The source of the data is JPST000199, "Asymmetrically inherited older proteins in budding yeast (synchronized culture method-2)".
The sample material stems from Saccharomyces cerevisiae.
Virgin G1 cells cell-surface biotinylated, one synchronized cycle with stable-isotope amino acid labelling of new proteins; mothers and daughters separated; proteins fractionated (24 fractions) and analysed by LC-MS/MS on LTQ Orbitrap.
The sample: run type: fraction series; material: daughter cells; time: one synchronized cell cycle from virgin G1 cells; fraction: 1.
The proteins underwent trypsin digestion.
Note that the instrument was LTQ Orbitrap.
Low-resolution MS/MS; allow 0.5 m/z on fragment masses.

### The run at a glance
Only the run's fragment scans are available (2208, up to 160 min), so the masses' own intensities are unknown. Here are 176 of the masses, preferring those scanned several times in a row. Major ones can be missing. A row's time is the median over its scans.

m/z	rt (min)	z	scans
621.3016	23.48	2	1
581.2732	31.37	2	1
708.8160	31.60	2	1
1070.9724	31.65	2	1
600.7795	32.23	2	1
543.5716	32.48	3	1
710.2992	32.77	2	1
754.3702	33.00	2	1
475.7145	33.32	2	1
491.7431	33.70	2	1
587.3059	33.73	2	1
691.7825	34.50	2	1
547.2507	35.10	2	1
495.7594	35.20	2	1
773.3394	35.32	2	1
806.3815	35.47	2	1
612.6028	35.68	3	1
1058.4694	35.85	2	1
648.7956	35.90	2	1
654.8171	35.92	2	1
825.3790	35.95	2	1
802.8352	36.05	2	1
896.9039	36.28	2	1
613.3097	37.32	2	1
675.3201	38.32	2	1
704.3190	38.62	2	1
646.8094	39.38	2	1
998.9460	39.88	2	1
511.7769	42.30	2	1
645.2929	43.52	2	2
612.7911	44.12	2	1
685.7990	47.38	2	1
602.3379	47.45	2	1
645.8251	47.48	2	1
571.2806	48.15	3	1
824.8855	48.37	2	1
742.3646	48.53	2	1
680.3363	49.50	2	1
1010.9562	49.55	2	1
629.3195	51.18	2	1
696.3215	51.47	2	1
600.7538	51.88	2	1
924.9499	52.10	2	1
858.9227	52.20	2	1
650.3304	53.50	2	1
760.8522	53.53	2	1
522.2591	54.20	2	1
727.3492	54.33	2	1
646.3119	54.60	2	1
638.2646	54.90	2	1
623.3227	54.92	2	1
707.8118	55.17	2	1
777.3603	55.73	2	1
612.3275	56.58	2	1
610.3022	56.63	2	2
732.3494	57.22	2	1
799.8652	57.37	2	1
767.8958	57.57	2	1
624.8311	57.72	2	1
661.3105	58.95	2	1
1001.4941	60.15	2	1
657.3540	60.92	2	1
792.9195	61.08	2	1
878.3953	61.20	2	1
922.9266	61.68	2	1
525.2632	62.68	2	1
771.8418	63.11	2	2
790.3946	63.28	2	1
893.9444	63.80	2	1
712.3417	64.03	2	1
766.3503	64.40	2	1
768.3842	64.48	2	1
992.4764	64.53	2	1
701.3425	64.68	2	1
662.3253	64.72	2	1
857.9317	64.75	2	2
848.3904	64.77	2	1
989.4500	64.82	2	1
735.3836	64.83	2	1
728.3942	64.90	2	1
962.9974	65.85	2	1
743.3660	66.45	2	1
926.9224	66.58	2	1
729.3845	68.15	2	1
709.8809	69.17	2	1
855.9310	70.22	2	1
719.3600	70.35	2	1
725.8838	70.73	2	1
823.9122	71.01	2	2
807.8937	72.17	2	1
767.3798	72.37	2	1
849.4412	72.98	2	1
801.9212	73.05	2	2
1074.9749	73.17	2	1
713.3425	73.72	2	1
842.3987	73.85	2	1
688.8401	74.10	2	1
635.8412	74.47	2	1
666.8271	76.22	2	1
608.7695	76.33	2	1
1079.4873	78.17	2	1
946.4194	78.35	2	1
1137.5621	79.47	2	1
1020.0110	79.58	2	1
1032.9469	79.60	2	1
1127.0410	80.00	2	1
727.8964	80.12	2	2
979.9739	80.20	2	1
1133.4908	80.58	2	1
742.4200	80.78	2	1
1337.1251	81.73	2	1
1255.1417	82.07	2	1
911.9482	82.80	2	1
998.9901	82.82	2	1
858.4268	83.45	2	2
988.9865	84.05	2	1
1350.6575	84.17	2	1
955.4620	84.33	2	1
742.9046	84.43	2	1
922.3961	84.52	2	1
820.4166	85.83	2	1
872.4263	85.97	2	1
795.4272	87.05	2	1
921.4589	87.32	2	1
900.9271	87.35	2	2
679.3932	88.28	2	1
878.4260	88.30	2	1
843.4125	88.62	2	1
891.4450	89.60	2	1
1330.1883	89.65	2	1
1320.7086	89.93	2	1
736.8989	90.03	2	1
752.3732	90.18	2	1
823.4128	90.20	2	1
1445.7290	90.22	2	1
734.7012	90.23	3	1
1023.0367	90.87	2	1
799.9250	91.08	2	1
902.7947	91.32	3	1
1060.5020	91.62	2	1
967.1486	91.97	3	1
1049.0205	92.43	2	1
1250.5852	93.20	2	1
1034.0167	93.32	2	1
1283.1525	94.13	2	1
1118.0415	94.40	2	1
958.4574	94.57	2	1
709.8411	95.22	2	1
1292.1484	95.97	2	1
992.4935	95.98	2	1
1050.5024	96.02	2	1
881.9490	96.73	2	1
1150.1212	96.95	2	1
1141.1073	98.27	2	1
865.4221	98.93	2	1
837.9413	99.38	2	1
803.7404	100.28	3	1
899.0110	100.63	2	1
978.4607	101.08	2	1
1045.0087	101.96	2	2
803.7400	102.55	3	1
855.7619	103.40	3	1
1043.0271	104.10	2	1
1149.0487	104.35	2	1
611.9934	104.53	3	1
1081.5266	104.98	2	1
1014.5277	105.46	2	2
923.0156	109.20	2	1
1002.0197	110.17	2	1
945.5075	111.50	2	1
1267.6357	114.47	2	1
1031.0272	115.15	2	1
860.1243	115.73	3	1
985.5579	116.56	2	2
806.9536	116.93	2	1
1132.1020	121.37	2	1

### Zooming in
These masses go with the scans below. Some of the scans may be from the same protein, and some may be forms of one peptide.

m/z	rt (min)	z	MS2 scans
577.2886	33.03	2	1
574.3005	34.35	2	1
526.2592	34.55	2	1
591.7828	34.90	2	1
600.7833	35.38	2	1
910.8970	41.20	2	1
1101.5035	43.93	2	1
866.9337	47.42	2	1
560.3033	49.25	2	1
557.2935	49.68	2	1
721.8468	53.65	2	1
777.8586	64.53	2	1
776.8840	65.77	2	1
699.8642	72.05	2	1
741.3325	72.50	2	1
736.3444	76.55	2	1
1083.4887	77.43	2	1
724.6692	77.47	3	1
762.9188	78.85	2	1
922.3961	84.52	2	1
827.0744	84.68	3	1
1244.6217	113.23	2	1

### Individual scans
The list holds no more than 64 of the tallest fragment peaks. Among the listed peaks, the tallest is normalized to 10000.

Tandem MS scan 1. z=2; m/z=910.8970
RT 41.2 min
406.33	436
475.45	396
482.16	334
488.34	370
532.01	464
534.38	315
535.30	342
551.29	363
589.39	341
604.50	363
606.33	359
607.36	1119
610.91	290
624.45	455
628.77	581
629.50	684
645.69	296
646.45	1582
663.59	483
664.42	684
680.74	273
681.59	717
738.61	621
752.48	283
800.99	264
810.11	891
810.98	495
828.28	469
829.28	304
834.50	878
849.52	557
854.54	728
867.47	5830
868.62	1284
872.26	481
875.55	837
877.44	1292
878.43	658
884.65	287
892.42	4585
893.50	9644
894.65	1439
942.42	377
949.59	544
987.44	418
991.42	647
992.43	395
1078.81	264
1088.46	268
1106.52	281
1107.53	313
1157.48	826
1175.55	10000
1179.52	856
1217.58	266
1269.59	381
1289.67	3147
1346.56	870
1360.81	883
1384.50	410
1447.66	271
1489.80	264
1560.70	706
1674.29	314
Peptide candidates:
1. AMEEANPEDTEETLNK 99%
Protein: 1,3-beta-glucan synthase component FKS1 (FKS1, P38631)
Marked peaks: 604.50 y5, 834.50 y7, 949.59 y8, 1175.55 y10, 1289.67 y11, 1360.81 y12, 1489.80 y13, 810.11 y14^2, 875.55 y15^2, 646.45 b6, 987.44 b9, 1088.46 b10, 1217.58 b11, 1346.56 b12, 1447.66 b13, 1560.70 b14, 854.54 b8-18

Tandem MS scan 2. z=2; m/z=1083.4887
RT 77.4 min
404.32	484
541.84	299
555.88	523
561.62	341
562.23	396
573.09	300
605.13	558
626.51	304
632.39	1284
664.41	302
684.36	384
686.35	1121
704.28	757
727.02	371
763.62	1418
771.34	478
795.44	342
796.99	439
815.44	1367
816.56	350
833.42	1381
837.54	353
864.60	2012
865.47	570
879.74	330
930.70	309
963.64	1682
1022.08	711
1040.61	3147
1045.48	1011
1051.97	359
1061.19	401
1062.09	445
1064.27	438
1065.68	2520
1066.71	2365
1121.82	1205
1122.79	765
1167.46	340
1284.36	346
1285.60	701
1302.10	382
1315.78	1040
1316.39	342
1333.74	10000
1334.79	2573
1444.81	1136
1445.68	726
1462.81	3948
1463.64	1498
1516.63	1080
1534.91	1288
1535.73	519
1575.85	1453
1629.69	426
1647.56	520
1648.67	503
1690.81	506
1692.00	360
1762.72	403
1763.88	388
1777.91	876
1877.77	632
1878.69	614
Peptide candidates:
1. TGMVSDIEPDGTVTMLDDNR 99%
Protein: Ubiquitin-activating enzyme E1 1 (UBA1, P22515)
Marked peaks: 404.32 y3, 632.39 y5, 763.62 y6, 864.60 y7, 963.64 y8, 1121.82 y10, 561.62 y10^2, 1333.74 y12, 1462.81 y13, 1575.85 y14, 1690.81 y15, 1777.91 y16, 704.28 b7, 833.42 b8, 930.70 b9, 1045.48 b10, 1534.91 b15, 1762.72 b17, 1877.77 b18, 1315.78 y12-18, 1444.81 y13-18, 686.35 b7-18, 815.44 b8-18, 1516.63 b15-18, 816.56 b8-18 isotope, 865.47 y7 isotope, 1122.79 y10 isotope, 1334.79 y12 isotope, 1463.64 y13 isotope, 1535.73 b15 isotope, 1692.00 y15 isotope, 1763.88 b17 isotope, 1878.69 b18 isotope

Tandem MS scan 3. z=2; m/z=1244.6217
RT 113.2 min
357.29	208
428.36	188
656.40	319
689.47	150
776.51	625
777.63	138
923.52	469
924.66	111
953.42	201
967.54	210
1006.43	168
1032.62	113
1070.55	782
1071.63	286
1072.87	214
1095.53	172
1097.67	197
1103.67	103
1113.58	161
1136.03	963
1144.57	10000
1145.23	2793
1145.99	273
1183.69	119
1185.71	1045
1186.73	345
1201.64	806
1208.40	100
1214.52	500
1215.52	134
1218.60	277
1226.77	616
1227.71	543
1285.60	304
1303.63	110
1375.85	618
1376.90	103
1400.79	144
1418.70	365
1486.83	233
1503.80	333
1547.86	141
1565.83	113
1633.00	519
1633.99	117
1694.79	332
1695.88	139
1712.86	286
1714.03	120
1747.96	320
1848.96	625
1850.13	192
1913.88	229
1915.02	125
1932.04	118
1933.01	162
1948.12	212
Peptide candidates:
1. SIPQDVTDEQLADFFSNFAPIK[Label:13C(6)] 90%
Protein: Nucleolar protein 4 (NOP4, P37838)
Marked peaks: 1375.85 y12, 1503.80 y13, 1633.00 y14, 1747.96 y15, 1848.96 y16, 1948.12 y17, 1144.57 y20^2, 1226.77 b11, 1486.83 y13-17, 967.54 b9-18, 1136.03 y20-18^2 or y20-17^2, 1227.71 b11 isotope, 1376.90 y12 isotope, 1633.99 y14 isotope, 1850.13 y16 isotope

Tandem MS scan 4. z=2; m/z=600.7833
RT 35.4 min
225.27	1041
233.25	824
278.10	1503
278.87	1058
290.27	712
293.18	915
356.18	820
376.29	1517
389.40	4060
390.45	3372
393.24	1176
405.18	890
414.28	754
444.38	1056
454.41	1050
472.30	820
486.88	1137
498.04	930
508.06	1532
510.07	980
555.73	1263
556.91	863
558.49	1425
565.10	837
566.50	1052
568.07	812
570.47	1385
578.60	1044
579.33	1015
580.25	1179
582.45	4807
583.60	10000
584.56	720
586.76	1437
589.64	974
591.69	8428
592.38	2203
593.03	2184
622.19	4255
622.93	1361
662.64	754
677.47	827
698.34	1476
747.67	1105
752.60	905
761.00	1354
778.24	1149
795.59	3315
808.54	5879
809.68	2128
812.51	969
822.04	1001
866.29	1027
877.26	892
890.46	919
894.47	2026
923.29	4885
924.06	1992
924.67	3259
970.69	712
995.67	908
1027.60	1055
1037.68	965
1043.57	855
Peptide candidates:
1. YNDGENLVDR[Label:13C(6)] 99%
Protein: Phospholipid-transporting ATPase DNF2 (DNF2, Q12675)
Marked peaks: 508.06 y4, 622.19 y5, 376.29 y6^2, 808.54 y7, 923.29 y8, 278.10 b2 or y2-18, 591.69 p-18^2, 809.68 y7 isotope

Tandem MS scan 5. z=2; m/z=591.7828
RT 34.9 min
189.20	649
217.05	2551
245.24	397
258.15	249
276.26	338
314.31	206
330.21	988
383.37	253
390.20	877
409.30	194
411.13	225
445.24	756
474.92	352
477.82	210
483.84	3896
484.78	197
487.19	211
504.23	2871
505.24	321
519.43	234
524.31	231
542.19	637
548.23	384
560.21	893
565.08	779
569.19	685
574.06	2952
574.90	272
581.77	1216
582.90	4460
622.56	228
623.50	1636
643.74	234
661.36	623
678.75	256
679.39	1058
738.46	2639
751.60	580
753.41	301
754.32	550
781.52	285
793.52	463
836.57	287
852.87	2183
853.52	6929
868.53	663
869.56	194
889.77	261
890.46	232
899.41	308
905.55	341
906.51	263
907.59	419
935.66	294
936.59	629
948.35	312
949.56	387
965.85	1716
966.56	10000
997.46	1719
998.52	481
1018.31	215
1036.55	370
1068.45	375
Peptide candidates:
1. SEIDDLNNEK[Label:13C(6)] 99%
Protein: Uncharacterized protein YGR130C (YGR130C, P53278)
Marked peaks: 623.50 y5, 738.46 y6, 853.52 y7, 966.56 y8, 483.84 y8^2, 217.05 b2, 330.21 b3, 445.24 b4, 560.21 b5, 949.56 y8-17, 542.19 b5-18, 189.20 a2, 582.90 p-18^2

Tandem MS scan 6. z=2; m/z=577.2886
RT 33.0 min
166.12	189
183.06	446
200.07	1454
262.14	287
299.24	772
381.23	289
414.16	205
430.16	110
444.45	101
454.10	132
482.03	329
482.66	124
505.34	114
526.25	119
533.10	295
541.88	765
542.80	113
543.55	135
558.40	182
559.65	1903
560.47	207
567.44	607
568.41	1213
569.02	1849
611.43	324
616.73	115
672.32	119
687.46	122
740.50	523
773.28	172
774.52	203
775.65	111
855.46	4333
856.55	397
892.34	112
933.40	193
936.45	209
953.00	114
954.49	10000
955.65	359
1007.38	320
Peptide candidates:
1. AQVDEETLDK[Label:13C(6)] 99%
Protein: Tryptophan--tRNA ligase, cytoplasmic (WRS1, Q12109)
Marked peaks: 381.23 y3, 611.43 y5, 740.50 y6, 855.46 y7, 954.49 y8, 541.88 y9^2, 200.07 b2, 299.24 b3, 414.16 b4, 672.32 b6, 936.45 y8-18, 183.06 b2-17, 568.41 p-18^2, 569.02 p-17^2, 856.55 y7 isotope, 955.65 y8 isotope

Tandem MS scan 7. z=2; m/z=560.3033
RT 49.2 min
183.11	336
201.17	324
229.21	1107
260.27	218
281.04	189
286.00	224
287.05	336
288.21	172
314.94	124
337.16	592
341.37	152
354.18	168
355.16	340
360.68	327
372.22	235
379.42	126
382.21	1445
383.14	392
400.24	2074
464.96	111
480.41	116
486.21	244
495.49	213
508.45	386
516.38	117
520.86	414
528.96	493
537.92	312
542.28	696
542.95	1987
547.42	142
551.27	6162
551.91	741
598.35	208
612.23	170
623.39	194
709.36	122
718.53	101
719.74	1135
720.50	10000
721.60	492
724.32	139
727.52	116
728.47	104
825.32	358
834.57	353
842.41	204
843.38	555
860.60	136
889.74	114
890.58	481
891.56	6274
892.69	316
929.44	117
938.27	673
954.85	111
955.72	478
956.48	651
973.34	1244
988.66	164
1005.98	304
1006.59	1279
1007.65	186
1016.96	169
Peptide candidates:
1. IDGNPDELIK[Label:13C(6)] 99%
Protein: Proteasome subunit alpha type-6 (PRE5, P40302)
Marked peaks: 508.45 y4, 720.50 y6, 834.57 y7, 891.56 y8, 1006.59 y9, 229.21 b2, 400.24 b4, 382.21 b4-18, 201.17 a2, 372.22 a4, 551.27 p-18^2, 721.60 y6 isotope, 892.69 y8 isotope, 1007.65 y9 isotope

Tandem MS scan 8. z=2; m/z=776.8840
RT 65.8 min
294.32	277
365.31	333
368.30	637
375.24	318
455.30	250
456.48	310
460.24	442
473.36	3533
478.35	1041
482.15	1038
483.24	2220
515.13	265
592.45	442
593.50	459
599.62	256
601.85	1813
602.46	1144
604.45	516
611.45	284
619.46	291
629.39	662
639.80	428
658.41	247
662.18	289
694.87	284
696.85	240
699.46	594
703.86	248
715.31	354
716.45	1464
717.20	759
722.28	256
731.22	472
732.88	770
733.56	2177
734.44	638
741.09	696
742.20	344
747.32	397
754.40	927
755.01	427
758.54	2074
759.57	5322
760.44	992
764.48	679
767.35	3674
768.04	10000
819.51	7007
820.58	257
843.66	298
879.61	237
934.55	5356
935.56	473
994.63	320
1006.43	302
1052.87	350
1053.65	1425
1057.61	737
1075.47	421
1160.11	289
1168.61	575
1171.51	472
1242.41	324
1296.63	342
Peptide candidates:
1. LRGEYNDLQSETK 90%
Protein: Structural maintenance of chromosomes protein 4 (SMC4, Q12267)
Marked peaks: 592.45 y5, 934.55 y8, 456.48 b4, 619.46 b5, 733.56 b6, 602.46 b5-17, 715.31 b6-18, 716.45 b6-17, 768.04 p-18^2, 734.44 b6 isotope, 935.56 y8 isotope

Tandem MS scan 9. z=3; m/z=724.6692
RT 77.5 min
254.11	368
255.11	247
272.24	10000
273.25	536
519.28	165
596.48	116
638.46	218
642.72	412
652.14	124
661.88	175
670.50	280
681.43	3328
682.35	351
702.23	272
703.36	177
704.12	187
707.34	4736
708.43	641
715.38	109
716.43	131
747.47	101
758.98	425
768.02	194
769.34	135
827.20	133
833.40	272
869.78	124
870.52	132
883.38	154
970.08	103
Peptide candidates:
1. TGMVSDIEPDGTVTMLDDNR[Label:13C(6)] 90%
Protein: Ubiquitin-activating enzyme E1 1 (UBA1, P22515)
Marked peaks: 638.46 y5, 670.50 y12^2, 833.40 b8, 702.23 b14^2, 272.24 b3-18, 642.72 b13-18^2, 758.98 b15-18^2

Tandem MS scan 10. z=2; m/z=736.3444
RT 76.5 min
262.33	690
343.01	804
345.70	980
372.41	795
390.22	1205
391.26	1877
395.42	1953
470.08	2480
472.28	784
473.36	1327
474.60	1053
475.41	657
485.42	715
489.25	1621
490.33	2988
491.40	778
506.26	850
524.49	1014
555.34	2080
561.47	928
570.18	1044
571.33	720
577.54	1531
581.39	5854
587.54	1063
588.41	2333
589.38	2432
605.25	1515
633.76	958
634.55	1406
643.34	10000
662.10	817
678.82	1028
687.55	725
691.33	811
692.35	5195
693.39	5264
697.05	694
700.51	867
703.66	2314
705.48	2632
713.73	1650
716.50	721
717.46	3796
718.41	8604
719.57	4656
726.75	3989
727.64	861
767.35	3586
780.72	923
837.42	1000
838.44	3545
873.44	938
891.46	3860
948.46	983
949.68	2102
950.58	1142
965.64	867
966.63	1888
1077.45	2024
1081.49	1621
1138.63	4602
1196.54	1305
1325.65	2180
Peptide candidates:
1. DAFGDQAWGELEK[Label:13C(6)] 99%
Protein: Glyoxylate reductase 1 (GOR1, P53839)
Marked peaks: 395.42 y3, 524.49 y4, 581.39 y5, 767.35 y6, 838.44 y7, 966.63 y8, 1081.49 y9, 1138.63 y10, 570.18 y10^2, 643.34 y11^2, 678.82 y12^2, 391.26 b4, 506.26 b5, 705.48 b7, 891.46 b8, 948.46 b9, 1077.45 b10, 687.55 b7-18, 873.44 b8-18, 634.55 y11-18^2 or b6

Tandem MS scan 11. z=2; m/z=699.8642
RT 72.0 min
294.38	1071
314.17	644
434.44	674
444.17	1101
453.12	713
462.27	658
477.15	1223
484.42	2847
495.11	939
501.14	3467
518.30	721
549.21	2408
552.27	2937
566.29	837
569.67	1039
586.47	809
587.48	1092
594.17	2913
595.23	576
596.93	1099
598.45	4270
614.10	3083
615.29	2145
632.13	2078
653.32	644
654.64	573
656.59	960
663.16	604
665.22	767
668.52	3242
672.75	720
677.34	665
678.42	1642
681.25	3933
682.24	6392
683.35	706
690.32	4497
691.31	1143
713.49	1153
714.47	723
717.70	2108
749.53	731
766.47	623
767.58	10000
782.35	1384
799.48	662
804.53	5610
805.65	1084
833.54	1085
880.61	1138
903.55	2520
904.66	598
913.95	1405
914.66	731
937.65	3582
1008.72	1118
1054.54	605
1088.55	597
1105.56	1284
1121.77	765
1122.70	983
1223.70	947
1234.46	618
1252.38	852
Peptide candidates:
1. EFNAGIVLDDATK[Label:13C(6)] 99%
Protein: ISWI chromatin-remodeling complex ATPase ISW1 (ISW1, P38144)
Marked peaks: 668.52 y6, 767.58 y7, 880.61 y8, 937.65 y9, 1008.72 y10, 1122.70 y11, 462.27 b4, 749.53 y7-18, 444.17 b4-18, 501.14 b5-18, 713.49 b7-18, 434.44 a4

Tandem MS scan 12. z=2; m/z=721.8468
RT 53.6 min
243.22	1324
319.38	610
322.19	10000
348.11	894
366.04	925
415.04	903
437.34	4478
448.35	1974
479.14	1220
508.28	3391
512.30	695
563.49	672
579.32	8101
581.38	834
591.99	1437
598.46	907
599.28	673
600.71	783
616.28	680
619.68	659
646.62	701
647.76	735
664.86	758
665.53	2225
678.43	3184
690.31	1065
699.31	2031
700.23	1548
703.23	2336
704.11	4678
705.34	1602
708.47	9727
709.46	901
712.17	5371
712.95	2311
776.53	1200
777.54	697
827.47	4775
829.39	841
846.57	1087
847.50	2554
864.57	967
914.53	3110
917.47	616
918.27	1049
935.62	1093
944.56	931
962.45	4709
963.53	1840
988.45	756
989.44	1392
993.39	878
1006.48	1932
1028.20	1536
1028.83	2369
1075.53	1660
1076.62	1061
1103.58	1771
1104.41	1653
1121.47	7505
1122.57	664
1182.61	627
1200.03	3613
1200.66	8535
Peptide candidates:
1. IEGDNSLEAADFR[Label:13C(6)] 50%
Protein: 1,3-beta-glucan synthase component FKS1 (FKS1, P38631) (or a close relative), if the peptide is right
Marked peaks: 827.47 y7, 914.53 y8, 1200.66 y11, 600.71 y11^2, 665.53 y12^2, 243.22 b2, 616.28 b6, 563.49 y10-18^2, 1182.61 y11-18, 512.30 b5-17, 598.46 b6-18

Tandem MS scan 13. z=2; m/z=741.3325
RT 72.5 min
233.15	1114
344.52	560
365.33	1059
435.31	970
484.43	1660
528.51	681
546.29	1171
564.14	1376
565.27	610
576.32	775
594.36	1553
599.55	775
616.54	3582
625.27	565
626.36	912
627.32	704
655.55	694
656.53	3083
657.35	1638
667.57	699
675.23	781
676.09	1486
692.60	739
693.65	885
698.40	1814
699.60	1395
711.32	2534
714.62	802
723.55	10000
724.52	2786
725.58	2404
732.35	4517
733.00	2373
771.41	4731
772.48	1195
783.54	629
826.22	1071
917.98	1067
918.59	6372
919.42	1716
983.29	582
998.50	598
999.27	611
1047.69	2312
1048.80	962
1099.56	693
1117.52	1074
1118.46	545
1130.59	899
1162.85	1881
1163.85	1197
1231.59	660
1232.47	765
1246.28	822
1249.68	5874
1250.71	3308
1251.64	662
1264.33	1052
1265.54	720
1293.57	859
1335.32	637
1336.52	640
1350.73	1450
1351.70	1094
Peptide candidates:
1. MTSDEFDGDLFAK[Label:13C(6)] 99%
Protein: Bud site selection protein 27 (BUD27, P43573)
Marked peaks: 484.43 y4, 599.55 y5, 656.53 y6, 771.41 y7, 918.59 y8, 1047.69 y9, 1162.85 y10, 1249.68 y11, 625.27 y11^2, 1350.73 y12, 676.09 y12^2, 233.15 b2, 435.31 b4, 564.14 b5, 711.32 b6, 826.22 b7, 998.50 b9, 1231.59 y11-18, 616.54 y11-18^2, 546.29 b5-18, 732.35 p-18^2, 565.27 b5 isotope, 657.35 y6 isotope, 772.48 y7 isotope, 919.42 y8 isotope, 1048.80 y9 isotope, 1163.85 y10 isotope, 1250.71 y11 isotope, 1351.70 y12 isotope

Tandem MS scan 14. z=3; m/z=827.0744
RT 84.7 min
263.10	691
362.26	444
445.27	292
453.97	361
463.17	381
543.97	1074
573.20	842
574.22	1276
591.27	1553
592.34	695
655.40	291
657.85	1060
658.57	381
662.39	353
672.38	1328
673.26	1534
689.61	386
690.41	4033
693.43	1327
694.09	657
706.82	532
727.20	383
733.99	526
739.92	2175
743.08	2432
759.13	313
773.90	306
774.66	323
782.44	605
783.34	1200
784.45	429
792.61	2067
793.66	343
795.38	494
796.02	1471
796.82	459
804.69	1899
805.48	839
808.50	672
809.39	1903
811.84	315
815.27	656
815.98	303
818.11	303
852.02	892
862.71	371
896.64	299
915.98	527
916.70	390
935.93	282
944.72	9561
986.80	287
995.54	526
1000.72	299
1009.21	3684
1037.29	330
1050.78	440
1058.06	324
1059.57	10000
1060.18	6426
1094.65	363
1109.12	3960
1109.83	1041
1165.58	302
Peptide candidates:
1. DFVTEGQLVVADIHSDGSVGDGQK[Label:13C(6)] 90%
Protein: Endoplasmic reticulum vesicle protein 25 (ERV25, P54837)
Marked peaks: 795.38 y16^2, 852.02 y17^2, 915.98 y18^2, 944.72 y19^2, 1009.21 y20^2, 673.26 y20^3, 1059.57 y21^2, 1109.12 y22^2, 739.92 y22^3, 263.10 b2, 362.26 b3, 463.17 b4, 591.27 y6-18, 445.27 b4-18, 574.22 b5-18

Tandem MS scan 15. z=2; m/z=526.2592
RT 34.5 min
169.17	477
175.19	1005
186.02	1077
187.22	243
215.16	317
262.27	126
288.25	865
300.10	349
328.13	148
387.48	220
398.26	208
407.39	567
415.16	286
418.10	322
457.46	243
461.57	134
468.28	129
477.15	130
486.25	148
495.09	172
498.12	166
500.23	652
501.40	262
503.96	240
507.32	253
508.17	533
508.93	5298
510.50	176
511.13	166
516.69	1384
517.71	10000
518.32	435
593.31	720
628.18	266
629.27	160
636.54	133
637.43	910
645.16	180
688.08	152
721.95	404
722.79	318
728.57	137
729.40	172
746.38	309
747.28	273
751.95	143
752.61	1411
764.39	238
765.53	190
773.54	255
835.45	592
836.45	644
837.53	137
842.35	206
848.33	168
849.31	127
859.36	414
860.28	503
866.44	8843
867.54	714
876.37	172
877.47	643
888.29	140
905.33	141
Peptide candidates:
1. GQNDDDLIR[Label:13C(6)] 99%
Protein: Clathrin heavy chain (CHC1, P22137)
Marked peaks: 407.39 y3, 637.43 y5, 752.61 y6, 866.44 y7, 186.02 b2, 300.10 b3, 415.16 b4, 169.17 b2-17, 398.26 b4-17, 628.18 b6-17, 517.71 p-18^2, 867.54 y7 isotope

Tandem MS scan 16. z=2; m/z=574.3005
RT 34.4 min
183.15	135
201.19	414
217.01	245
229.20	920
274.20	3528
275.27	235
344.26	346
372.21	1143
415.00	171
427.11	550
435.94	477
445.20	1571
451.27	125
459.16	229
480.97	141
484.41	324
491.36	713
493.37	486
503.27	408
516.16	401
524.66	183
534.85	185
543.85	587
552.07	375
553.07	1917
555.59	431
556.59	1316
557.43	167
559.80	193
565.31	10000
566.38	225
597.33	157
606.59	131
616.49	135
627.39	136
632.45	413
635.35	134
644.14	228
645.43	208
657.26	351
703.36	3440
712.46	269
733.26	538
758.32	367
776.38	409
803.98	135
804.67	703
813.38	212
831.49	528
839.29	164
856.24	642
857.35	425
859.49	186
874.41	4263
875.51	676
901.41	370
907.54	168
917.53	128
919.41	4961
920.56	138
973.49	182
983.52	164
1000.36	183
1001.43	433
Peptide candidates:
1. VEDTPDLPQK[Label:13C(6)] 99%
Protein: Sulfite reductase [NADPH] subunit beta (MET5, P47169)
Marked peaks: 491.36 y4, 703.36 y6, 804.67 y7, 919.41 y8, 229.20 b2, 344.26 b3, 445.20 b4, 657.26 b6, 901.41 y8-18, 427.11 b4-18, 201.19 a2, 565.31 p-18^2, 920.56 y8 isotope

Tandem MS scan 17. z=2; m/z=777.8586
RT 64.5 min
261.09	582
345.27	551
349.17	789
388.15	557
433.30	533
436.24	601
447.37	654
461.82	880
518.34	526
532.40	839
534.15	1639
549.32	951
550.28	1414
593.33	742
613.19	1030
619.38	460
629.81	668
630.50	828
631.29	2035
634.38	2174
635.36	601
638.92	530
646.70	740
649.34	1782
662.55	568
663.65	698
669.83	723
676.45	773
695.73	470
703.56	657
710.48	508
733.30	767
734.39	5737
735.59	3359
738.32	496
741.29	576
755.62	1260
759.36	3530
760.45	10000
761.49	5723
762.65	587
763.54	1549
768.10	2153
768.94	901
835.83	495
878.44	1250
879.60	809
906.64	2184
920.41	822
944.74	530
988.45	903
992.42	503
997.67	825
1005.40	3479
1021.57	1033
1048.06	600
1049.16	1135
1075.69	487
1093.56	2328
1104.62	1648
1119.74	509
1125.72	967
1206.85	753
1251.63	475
Peptide candidates:
1. DTSFVVNEESWNK 99%
Protein: Putative uncharacterized oxidoreductase YGL039W (YGL039W, P53183)
Marked peaks: 261.09 y2, 447.37 y3, 534.15 y4, 906.64 y7, 1005.40 y8, 1104.62 y9, 1251.63 y10, 669.83 y11^2, 550.28 b5, 649.34 b6, 763.54 b7, 1021.57 b9, 988.45 y8-17, 433.30 b4-18, 532.40 b5-18, 631.29 b6-18

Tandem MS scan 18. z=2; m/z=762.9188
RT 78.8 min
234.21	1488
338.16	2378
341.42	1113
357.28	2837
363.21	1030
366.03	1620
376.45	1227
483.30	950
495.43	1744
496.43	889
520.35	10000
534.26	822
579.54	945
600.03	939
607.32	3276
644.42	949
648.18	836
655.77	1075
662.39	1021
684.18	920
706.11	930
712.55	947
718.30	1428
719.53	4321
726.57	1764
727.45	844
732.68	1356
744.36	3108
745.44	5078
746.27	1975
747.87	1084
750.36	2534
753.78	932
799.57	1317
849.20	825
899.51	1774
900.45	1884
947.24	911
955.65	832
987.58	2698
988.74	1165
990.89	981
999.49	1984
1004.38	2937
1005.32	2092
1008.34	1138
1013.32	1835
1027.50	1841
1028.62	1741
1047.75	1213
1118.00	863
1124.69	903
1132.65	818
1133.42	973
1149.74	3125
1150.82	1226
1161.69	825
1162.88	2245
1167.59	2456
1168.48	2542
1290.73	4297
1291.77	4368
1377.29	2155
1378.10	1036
Peptide candidates: no confident match

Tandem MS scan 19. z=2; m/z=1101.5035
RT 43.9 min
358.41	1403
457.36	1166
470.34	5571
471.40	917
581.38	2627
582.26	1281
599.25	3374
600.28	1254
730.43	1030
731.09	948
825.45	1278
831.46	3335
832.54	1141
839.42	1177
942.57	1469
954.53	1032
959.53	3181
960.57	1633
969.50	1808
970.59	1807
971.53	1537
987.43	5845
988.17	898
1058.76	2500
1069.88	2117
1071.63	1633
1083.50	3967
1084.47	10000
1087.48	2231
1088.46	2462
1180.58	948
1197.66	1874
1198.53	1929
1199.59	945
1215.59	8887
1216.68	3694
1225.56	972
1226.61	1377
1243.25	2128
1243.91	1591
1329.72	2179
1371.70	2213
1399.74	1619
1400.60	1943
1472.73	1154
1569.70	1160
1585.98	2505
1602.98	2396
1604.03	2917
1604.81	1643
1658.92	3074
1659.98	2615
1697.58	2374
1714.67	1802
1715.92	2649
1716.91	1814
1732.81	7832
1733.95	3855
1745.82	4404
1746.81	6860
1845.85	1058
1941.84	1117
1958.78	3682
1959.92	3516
Peptide candidates:
1. NDQVSGSDAIQQQTMEPEPK 99%
Protein: Protein HBT1 (HBT1, Q07653)
Marked peaks: 470.34 y4, 599.25 y5, 730.43 y6, 831.46 y7, 959.53 y8, 1087.48 y9, 1215.59 y10, 1399.74 y12, 1658.92 y15, 1745.82 y16, 457.36 b4, 987.43 b10, 1371.70 b13, 1472.73 b14, 1732.81 b16, 1958.78 b18, 581.38 y5-18, 942.57 y8-17, 1197.66 y10-18, 1198.53 y10-17, 969.50 b10-18, 1225.56 b12-18, 1226.61 b12-17, 1941.84 b18-17, 471.40 y4 isotope, 582.26 y5-18 isotope, 600.28 y5 isotope, 832.54 y7 isotope, 960.57 y8 isotope, 1199.59 y10-17 isotope, 1216.68 y10 isotope, 1659.98 y15 isotope, 1733.95 b16 isotope, 1959.92 b18 isotope

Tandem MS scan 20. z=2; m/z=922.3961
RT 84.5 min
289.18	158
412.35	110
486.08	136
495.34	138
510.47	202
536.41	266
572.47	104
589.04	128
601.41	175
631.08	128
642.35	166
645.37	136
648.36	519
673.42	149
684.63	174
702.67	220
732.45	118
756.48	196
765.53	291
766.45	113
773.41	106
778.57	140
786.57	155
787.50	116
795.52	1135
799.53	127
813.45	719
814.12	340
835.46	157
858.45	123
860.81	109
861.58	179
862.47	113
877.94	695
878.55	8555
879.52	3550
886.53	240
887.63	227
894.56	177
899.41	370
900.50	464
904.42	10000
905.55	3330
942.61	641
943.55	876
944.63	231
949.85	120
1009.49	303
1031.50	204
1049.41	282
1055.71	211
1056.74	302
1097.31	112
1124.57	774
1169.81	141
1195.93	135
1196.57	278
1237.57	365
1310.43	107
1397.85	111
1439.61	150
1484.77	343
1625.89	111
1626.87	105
Peptide candidates:
1. MDISC[Carbamidomethyl]IDDVFNENSGK 90%
Protein: Uridine nucleosidase (URH1, Q04179)
Marked peaks: 648.36 y6, 795.52 y7, 1009.49 y9, 1124.57 y10, 1237.57 y11, 1484.77 y13, 1049.41 b9, 1196.57 b10, 1439.61 b12, 1031.50 b9-18

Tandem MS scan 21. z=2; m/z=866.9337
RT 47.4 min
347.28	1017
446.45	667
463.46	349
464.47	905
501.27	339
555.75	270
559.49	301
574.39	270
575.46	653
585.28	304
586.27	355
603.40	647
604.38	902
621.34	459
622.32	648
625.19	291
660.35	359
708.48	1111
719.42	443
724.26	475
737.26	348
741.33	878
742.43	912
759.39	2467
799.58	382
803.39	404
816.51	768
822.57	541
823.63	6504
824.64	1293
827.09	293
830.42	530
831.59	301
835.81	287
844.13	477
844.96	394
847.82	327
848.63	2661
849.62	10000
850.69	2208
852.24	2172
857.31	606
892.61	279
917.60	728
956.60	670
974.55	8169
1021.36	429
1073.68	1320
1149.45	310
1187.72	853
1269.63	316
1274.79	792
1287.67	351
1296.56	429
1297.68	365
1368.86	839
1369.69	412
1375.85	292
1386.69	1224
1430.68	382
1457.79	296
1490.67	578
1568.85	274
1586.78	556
Peptide candidates:
1. IEDTSNVGTEQLVAEK 99%
Protein: ISWI chromatin-remodeling complex ATPase ISW1 (ISW1, P38144)
Marked peaks: 347.28 y3, 446.45 y4, 559.49 y5, 974.55 y9, 1073.68 y10, 1187.72 y11, 1274.79 y12, 1375.85 y13, 660.35 b6, 759.39 b7, 1287.67 b12, 1386.69 b13, 1457.79 b14, 1586.78 b15, 956.60 y9-18, 741.33 b7-18, 742.43 b7-17, 1269.63 b12-18, 1368.86 b13-18, 1568.85 b15-18

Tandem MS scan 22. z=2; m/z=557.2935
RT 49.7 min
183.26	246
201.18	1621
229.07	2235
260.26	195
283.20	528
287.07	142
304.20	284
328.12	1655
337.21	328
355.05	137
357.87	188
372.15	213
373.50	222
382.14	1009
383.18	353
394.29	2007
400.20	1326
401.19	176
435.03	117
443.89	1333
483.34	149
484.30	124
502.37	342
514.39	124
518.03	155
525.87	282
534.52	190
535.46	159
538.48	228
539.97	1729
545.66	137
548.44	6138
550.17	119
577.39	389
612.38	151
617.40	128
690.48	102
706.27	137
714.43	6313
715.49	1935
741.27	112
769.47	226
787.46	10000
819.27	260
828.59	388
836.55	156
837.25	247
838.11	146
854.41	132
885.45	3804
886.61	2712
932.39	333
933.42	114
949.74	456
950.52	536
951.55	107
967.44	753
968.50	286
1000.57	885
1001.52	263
Compared with scan 7, this peptide measures about 6.02 Da lighter. Recurring here: scan 7's b2 and b4. Shifted by that mass: scan 7's y4 to 502.37, y6 to 714.43, y7 to 828.59, y8 to 885.45, y9 to 1000.57.
Peptide candidates:
1. IDGNPDELIK 99%
Protein: Proteasome subunit alpha type-6 (PRE5, P40302)
Marked peaks: 373.50 y3, 502.37 y4, 714.43 y6, 828.59 y7, 885.45 y8, 1000.57 y9, 229.07 b2, 400.20 b4, 967.44 b9, 382.14 b4-18, 837.25 b8-17, 950.52 b9-17, 201.18 a2, 372.15 a4, 548.44 p-18^2, 401.19 b4 isotope, 715.49 y6 isotope, 838.11 b8-17 isotope, 886.61 y8 isotope, 951.55 b9-17 isotope, 968.50 b9 isotope, 1001.52 y9 isotope

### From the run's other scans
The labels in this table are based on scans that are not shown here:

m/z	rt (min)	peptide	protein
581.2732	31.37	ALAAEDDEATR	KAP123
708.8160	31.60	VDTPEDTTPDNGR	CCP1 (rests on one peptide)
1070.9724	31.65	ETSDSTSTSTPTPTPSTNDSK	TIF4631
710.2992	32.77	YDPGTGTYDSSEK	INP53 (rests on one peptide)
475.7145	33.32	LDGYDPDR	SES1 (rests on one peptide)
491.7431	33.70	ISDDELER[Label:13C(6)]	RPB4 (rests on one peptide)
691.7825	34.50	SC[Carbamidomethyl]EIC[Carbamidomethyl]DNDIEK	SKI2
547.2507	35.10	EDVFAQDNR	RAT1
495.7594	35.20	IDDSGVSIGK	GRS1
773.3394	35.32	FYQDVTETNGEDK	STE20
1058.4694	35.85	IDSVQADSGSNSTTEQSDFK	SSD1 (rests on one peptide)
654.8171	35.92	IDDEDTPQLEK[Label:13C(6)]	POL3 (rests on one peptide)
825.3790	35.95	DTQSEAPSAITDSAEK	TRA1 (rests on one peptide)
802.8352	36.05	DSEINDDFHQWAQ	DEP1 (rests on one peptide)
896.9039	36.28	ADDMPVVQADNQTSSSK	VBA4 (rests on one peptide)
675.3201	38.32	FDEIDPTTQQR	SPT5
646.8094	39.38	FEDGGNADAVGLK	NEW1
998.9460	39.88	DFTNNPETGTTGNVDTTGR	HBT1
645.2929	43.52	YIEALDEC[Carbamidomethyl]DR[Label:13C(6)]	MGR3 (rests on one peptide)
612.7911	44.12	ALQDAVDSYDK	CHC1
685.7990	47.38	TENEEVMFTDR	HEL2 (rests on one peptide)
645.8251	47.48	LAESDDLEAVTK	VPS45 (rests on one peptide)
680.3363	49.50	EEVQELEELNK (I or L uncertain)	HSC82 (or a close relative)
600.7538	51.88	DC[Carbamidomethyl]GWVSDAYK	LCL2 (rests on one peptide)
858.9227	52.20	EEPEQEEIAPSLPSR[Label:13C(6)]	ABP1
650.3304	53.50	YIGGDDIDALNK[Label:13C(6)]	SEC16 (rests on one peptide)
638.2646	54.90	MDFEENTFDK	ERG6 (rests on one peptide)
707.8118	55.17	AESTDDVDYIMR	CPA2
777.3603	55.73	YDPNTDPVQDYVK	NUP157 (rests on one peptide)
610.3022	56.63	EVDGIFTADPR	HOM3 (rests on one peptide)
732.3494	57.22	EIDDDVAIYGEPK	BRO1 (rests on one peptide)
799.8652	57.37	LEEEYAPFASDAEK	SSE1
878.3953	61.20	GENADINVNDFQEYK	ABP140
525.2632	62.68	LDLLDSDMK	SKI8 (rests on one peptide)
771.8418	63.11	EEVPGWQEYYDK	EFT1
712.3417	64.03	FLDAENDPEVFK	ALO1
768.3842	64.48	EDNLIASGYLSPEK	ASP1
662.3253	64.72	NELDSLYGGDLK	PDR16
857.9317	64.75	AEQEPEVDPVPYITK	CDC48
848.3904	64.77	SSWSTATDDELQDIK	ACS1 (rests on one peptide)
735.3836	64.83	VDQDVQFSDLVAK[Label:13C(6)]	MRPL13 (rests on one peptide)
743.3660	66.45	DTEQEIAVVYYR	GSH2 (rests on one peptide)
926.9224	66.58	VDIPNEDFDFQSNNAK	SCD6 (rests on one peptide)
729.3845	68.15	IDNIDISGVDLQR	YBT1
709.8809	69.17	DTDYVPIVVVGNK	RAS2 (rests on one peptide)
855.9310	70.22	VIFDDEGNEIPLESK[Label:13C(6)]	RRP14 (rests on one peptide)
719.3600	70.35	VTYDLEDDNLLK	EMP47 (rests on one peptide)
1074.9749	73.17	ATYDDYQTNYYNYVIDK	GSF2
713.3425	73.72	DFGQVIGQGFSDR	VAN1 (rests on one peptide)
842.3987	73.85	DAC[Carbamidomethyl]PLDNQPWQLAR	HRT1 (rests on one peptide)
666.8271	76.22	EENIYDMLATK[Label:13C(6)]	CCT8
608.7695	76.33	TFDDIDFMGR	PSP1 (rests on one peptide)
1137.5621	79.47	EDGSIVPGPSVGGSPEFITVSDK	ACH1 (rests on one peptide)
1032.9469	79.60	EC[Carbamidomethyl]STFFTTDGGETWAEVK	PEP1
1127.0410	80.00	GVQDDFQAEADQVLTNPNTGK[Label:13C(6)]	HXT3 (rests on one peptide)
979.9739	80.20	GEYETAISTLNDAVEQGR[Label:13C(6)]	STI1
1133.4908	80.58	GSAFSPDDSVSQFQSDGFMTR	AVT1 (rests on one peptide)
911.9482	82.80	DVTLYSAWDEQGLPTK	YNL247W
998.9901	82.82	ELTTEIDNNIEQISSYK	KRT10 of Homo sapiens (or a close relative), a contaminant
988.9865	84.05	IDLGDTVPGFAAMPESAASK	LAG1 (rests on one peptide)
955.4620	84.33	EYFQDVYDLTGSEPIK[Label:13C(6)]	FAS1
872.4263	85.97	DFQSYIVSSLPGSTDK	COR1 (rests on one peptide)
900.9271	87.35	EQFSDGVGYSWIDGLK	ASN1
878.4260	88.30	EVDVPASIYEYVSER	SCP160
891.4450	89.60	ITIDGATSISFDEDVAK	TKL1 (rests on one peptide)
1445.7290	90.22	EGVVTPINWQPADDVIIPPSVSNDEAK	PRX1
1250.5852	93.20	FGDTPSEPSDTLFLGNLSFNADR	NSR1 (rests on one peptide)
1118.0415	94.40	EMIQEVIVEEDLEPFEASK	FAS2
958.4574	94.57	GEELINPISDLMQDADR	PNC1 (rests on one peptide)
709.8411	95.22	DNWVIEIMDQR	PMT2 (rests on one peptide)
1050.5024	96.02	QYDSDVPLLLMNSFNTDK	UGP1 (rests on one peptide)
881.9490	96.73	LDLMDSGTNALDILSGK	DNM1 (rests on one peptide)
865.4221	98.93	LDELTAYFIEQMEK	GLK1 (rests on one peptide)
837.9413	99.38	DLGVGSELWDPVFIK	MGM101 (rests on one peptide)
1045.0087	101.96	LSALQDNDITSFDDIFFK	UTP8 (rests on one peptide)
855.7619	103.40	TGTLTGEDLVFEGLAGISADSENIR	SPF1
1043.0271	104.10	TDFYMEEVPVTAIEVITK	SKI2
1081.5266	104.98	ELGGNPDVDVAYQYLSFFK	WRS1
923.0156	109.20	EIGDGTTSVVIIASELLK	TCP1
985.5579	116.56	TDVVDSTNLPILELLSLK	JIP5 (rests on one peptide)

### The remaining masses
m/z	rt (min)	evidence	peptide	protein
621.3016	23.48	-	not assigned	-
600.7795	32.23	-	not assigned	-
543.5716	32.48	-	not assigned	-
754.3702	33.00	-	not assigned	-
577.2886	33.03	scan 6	AQVDEETLDK[Label:13C(6)]	WRS1
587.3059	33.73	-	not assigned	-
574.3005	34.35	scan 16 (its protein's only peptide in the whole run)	VEDTPDLPQK[Label:13C(6)]	MET5 (rests on one peptide)
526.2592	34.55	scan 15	GQNDDDLIR[Label:13C(6)]	CHC1
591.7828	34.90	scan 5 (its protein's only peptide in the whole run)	SEIDDLNNEK[Label:13C(6)]	YGR130C (rests on one peptide)
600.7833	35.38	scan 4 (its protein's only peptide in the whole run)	YNDGENLVDR[Label:13C(6)]	DNF2 (rests on one peptide)
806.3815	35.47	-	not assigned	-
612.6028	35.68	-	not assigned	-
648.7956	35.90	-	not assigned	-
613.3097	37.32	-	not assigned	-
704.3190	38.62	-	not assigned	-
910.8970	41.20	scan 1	AMEEANPEDTEETLNK	FKS1
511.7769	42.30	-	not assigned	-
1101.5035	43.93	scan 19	NDQVSGSDAIQQQTMEPEPK	HBT1
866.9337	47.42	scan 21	IEDTSNVGTEQLVAEK	ISW1
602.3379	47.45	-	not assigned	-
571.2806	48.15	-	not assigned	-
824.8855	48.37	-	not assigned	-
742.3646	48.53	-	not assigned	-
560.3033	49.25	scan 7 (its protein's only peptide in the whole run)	IDGNPDELIK[Label:13C(6)]	PRE5 (rests on one peptide)
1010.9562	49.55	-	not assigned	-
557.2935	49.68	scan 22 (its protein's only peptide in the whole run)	IDGNPDELIK	PRE5 (rests on one peptide)
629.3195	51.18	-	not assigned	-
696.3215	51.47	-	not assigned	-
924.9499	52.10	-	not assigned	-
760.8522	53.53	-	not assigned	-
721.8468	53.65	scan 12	IEGDNSLEAADFR[Label:13C(6)] (uncertain)	FKS1 (or a close relative), if the peptide is right
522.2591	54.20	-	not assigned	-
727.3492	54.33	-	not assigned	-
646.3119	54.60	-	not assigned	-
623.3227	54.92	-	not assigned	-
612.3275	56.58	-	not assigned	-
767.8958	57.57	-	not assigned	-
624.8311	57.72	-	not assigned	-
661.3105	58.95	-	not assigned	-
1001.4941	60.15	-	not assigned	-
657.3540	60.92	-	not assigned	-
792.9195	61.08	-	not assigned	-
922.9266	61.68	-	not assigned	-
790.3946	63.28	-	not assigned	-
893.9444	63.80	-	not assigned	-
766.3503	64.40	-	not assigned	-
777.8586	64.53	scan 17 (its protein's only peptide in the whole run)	DTSFVVNEESWNK	YGL039W (rests on one peptide)
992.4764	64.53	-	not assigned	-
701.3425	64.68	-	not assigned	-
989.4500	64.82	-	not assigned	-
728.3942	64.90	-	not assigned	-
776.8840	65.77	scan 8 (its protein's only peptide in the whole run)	LRGEYNDLQSETK	SMC4 (rests on one peptide)
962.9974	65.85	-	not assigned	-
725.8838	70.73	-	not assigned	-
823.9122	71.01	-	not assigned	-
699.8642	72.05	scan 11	EFNAGIVLDDATK[Label:13C(6)]	ISW1
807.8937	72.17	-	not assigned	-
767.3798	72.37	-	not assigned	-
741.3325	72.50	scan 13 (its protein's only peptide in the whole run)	MTSDEFDGDLFAK[Label:13C(6)]	BUD27 (rests on one peptide)
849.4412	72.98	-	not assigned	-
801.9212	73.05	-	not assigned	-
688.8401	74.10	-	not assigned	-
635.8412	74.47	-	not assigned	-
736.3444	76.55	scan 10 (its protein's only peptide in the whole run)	DAFGDQAWGELEK[Label:13C(6)]	GOR1 (rests on one peptide)
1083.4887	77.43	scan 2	TGMVSDIEPDGTVTMLDDNR	UBA1
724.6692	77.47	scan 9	TGMVSDIEPDGTVTMLDDNR[Label:13C(6)]	UBA1
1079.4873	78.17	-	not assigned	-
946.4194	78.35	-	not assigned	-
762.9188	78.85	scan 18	not assigned	-
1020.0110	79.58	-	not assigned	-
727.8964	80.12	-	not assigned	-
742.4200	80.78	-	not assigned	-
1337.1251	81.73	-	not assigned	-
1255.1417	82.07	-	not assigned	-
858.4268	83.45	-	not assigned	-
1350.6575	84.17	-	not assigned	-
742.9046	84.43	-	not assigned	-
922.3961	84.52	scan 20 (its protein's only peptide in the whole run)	MDISC[Carbamidomethyl]IDDVFNENSGK	URH1 (rests on one peptide)
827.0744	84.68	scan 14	DFVTEGQLVVADIHSDGSVGDGQK[Label:13C(6)]	ERV25
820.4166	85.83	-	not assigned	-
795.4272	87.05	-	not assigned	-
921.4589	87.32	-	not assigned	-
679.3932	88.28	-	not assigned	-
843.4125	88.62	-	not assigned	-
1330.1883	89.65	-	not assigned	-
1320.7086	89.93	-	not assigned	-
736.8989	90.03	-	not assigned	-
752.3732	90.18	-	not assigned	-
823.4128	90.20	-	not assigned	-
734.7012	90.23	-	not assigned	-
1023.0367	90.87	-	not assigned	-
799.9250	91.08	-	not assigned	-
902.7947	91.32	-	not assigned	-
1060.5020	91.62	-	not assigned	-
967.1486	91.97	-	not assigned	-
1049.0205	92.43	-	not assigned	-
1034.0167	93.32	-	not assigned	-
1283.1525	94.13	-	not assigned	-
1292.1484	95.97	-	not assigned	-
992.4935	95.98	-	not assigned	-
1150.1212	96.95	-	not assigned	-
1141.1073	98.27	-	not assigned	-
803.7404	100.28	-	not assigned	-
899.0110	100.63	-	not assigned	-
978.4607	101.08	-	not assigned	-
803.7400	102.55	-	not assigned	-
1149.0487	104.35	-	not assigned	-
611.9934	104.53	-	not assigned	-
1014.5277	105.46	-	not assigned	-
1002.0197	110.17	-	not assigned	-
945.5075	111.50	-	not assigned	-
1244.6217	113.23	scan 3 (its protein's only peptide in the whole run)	SIPQDVTDEQLADFFSNFAPIK[Label:13C(6)]	NOP4 (rests on one peptide)
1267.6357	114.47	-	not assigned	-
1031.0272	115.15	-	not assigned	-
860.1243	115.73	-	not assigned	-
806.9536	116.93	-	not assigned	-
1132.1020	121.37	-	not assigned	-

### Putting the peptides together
- Scans 11 and 21: 2 peptides of ISWI chromatin-remodeling complex ATPase ISW1 (ISW1, P38144). These scans cover residues 1056-1068 and 1106-1121 of its 1129 residues.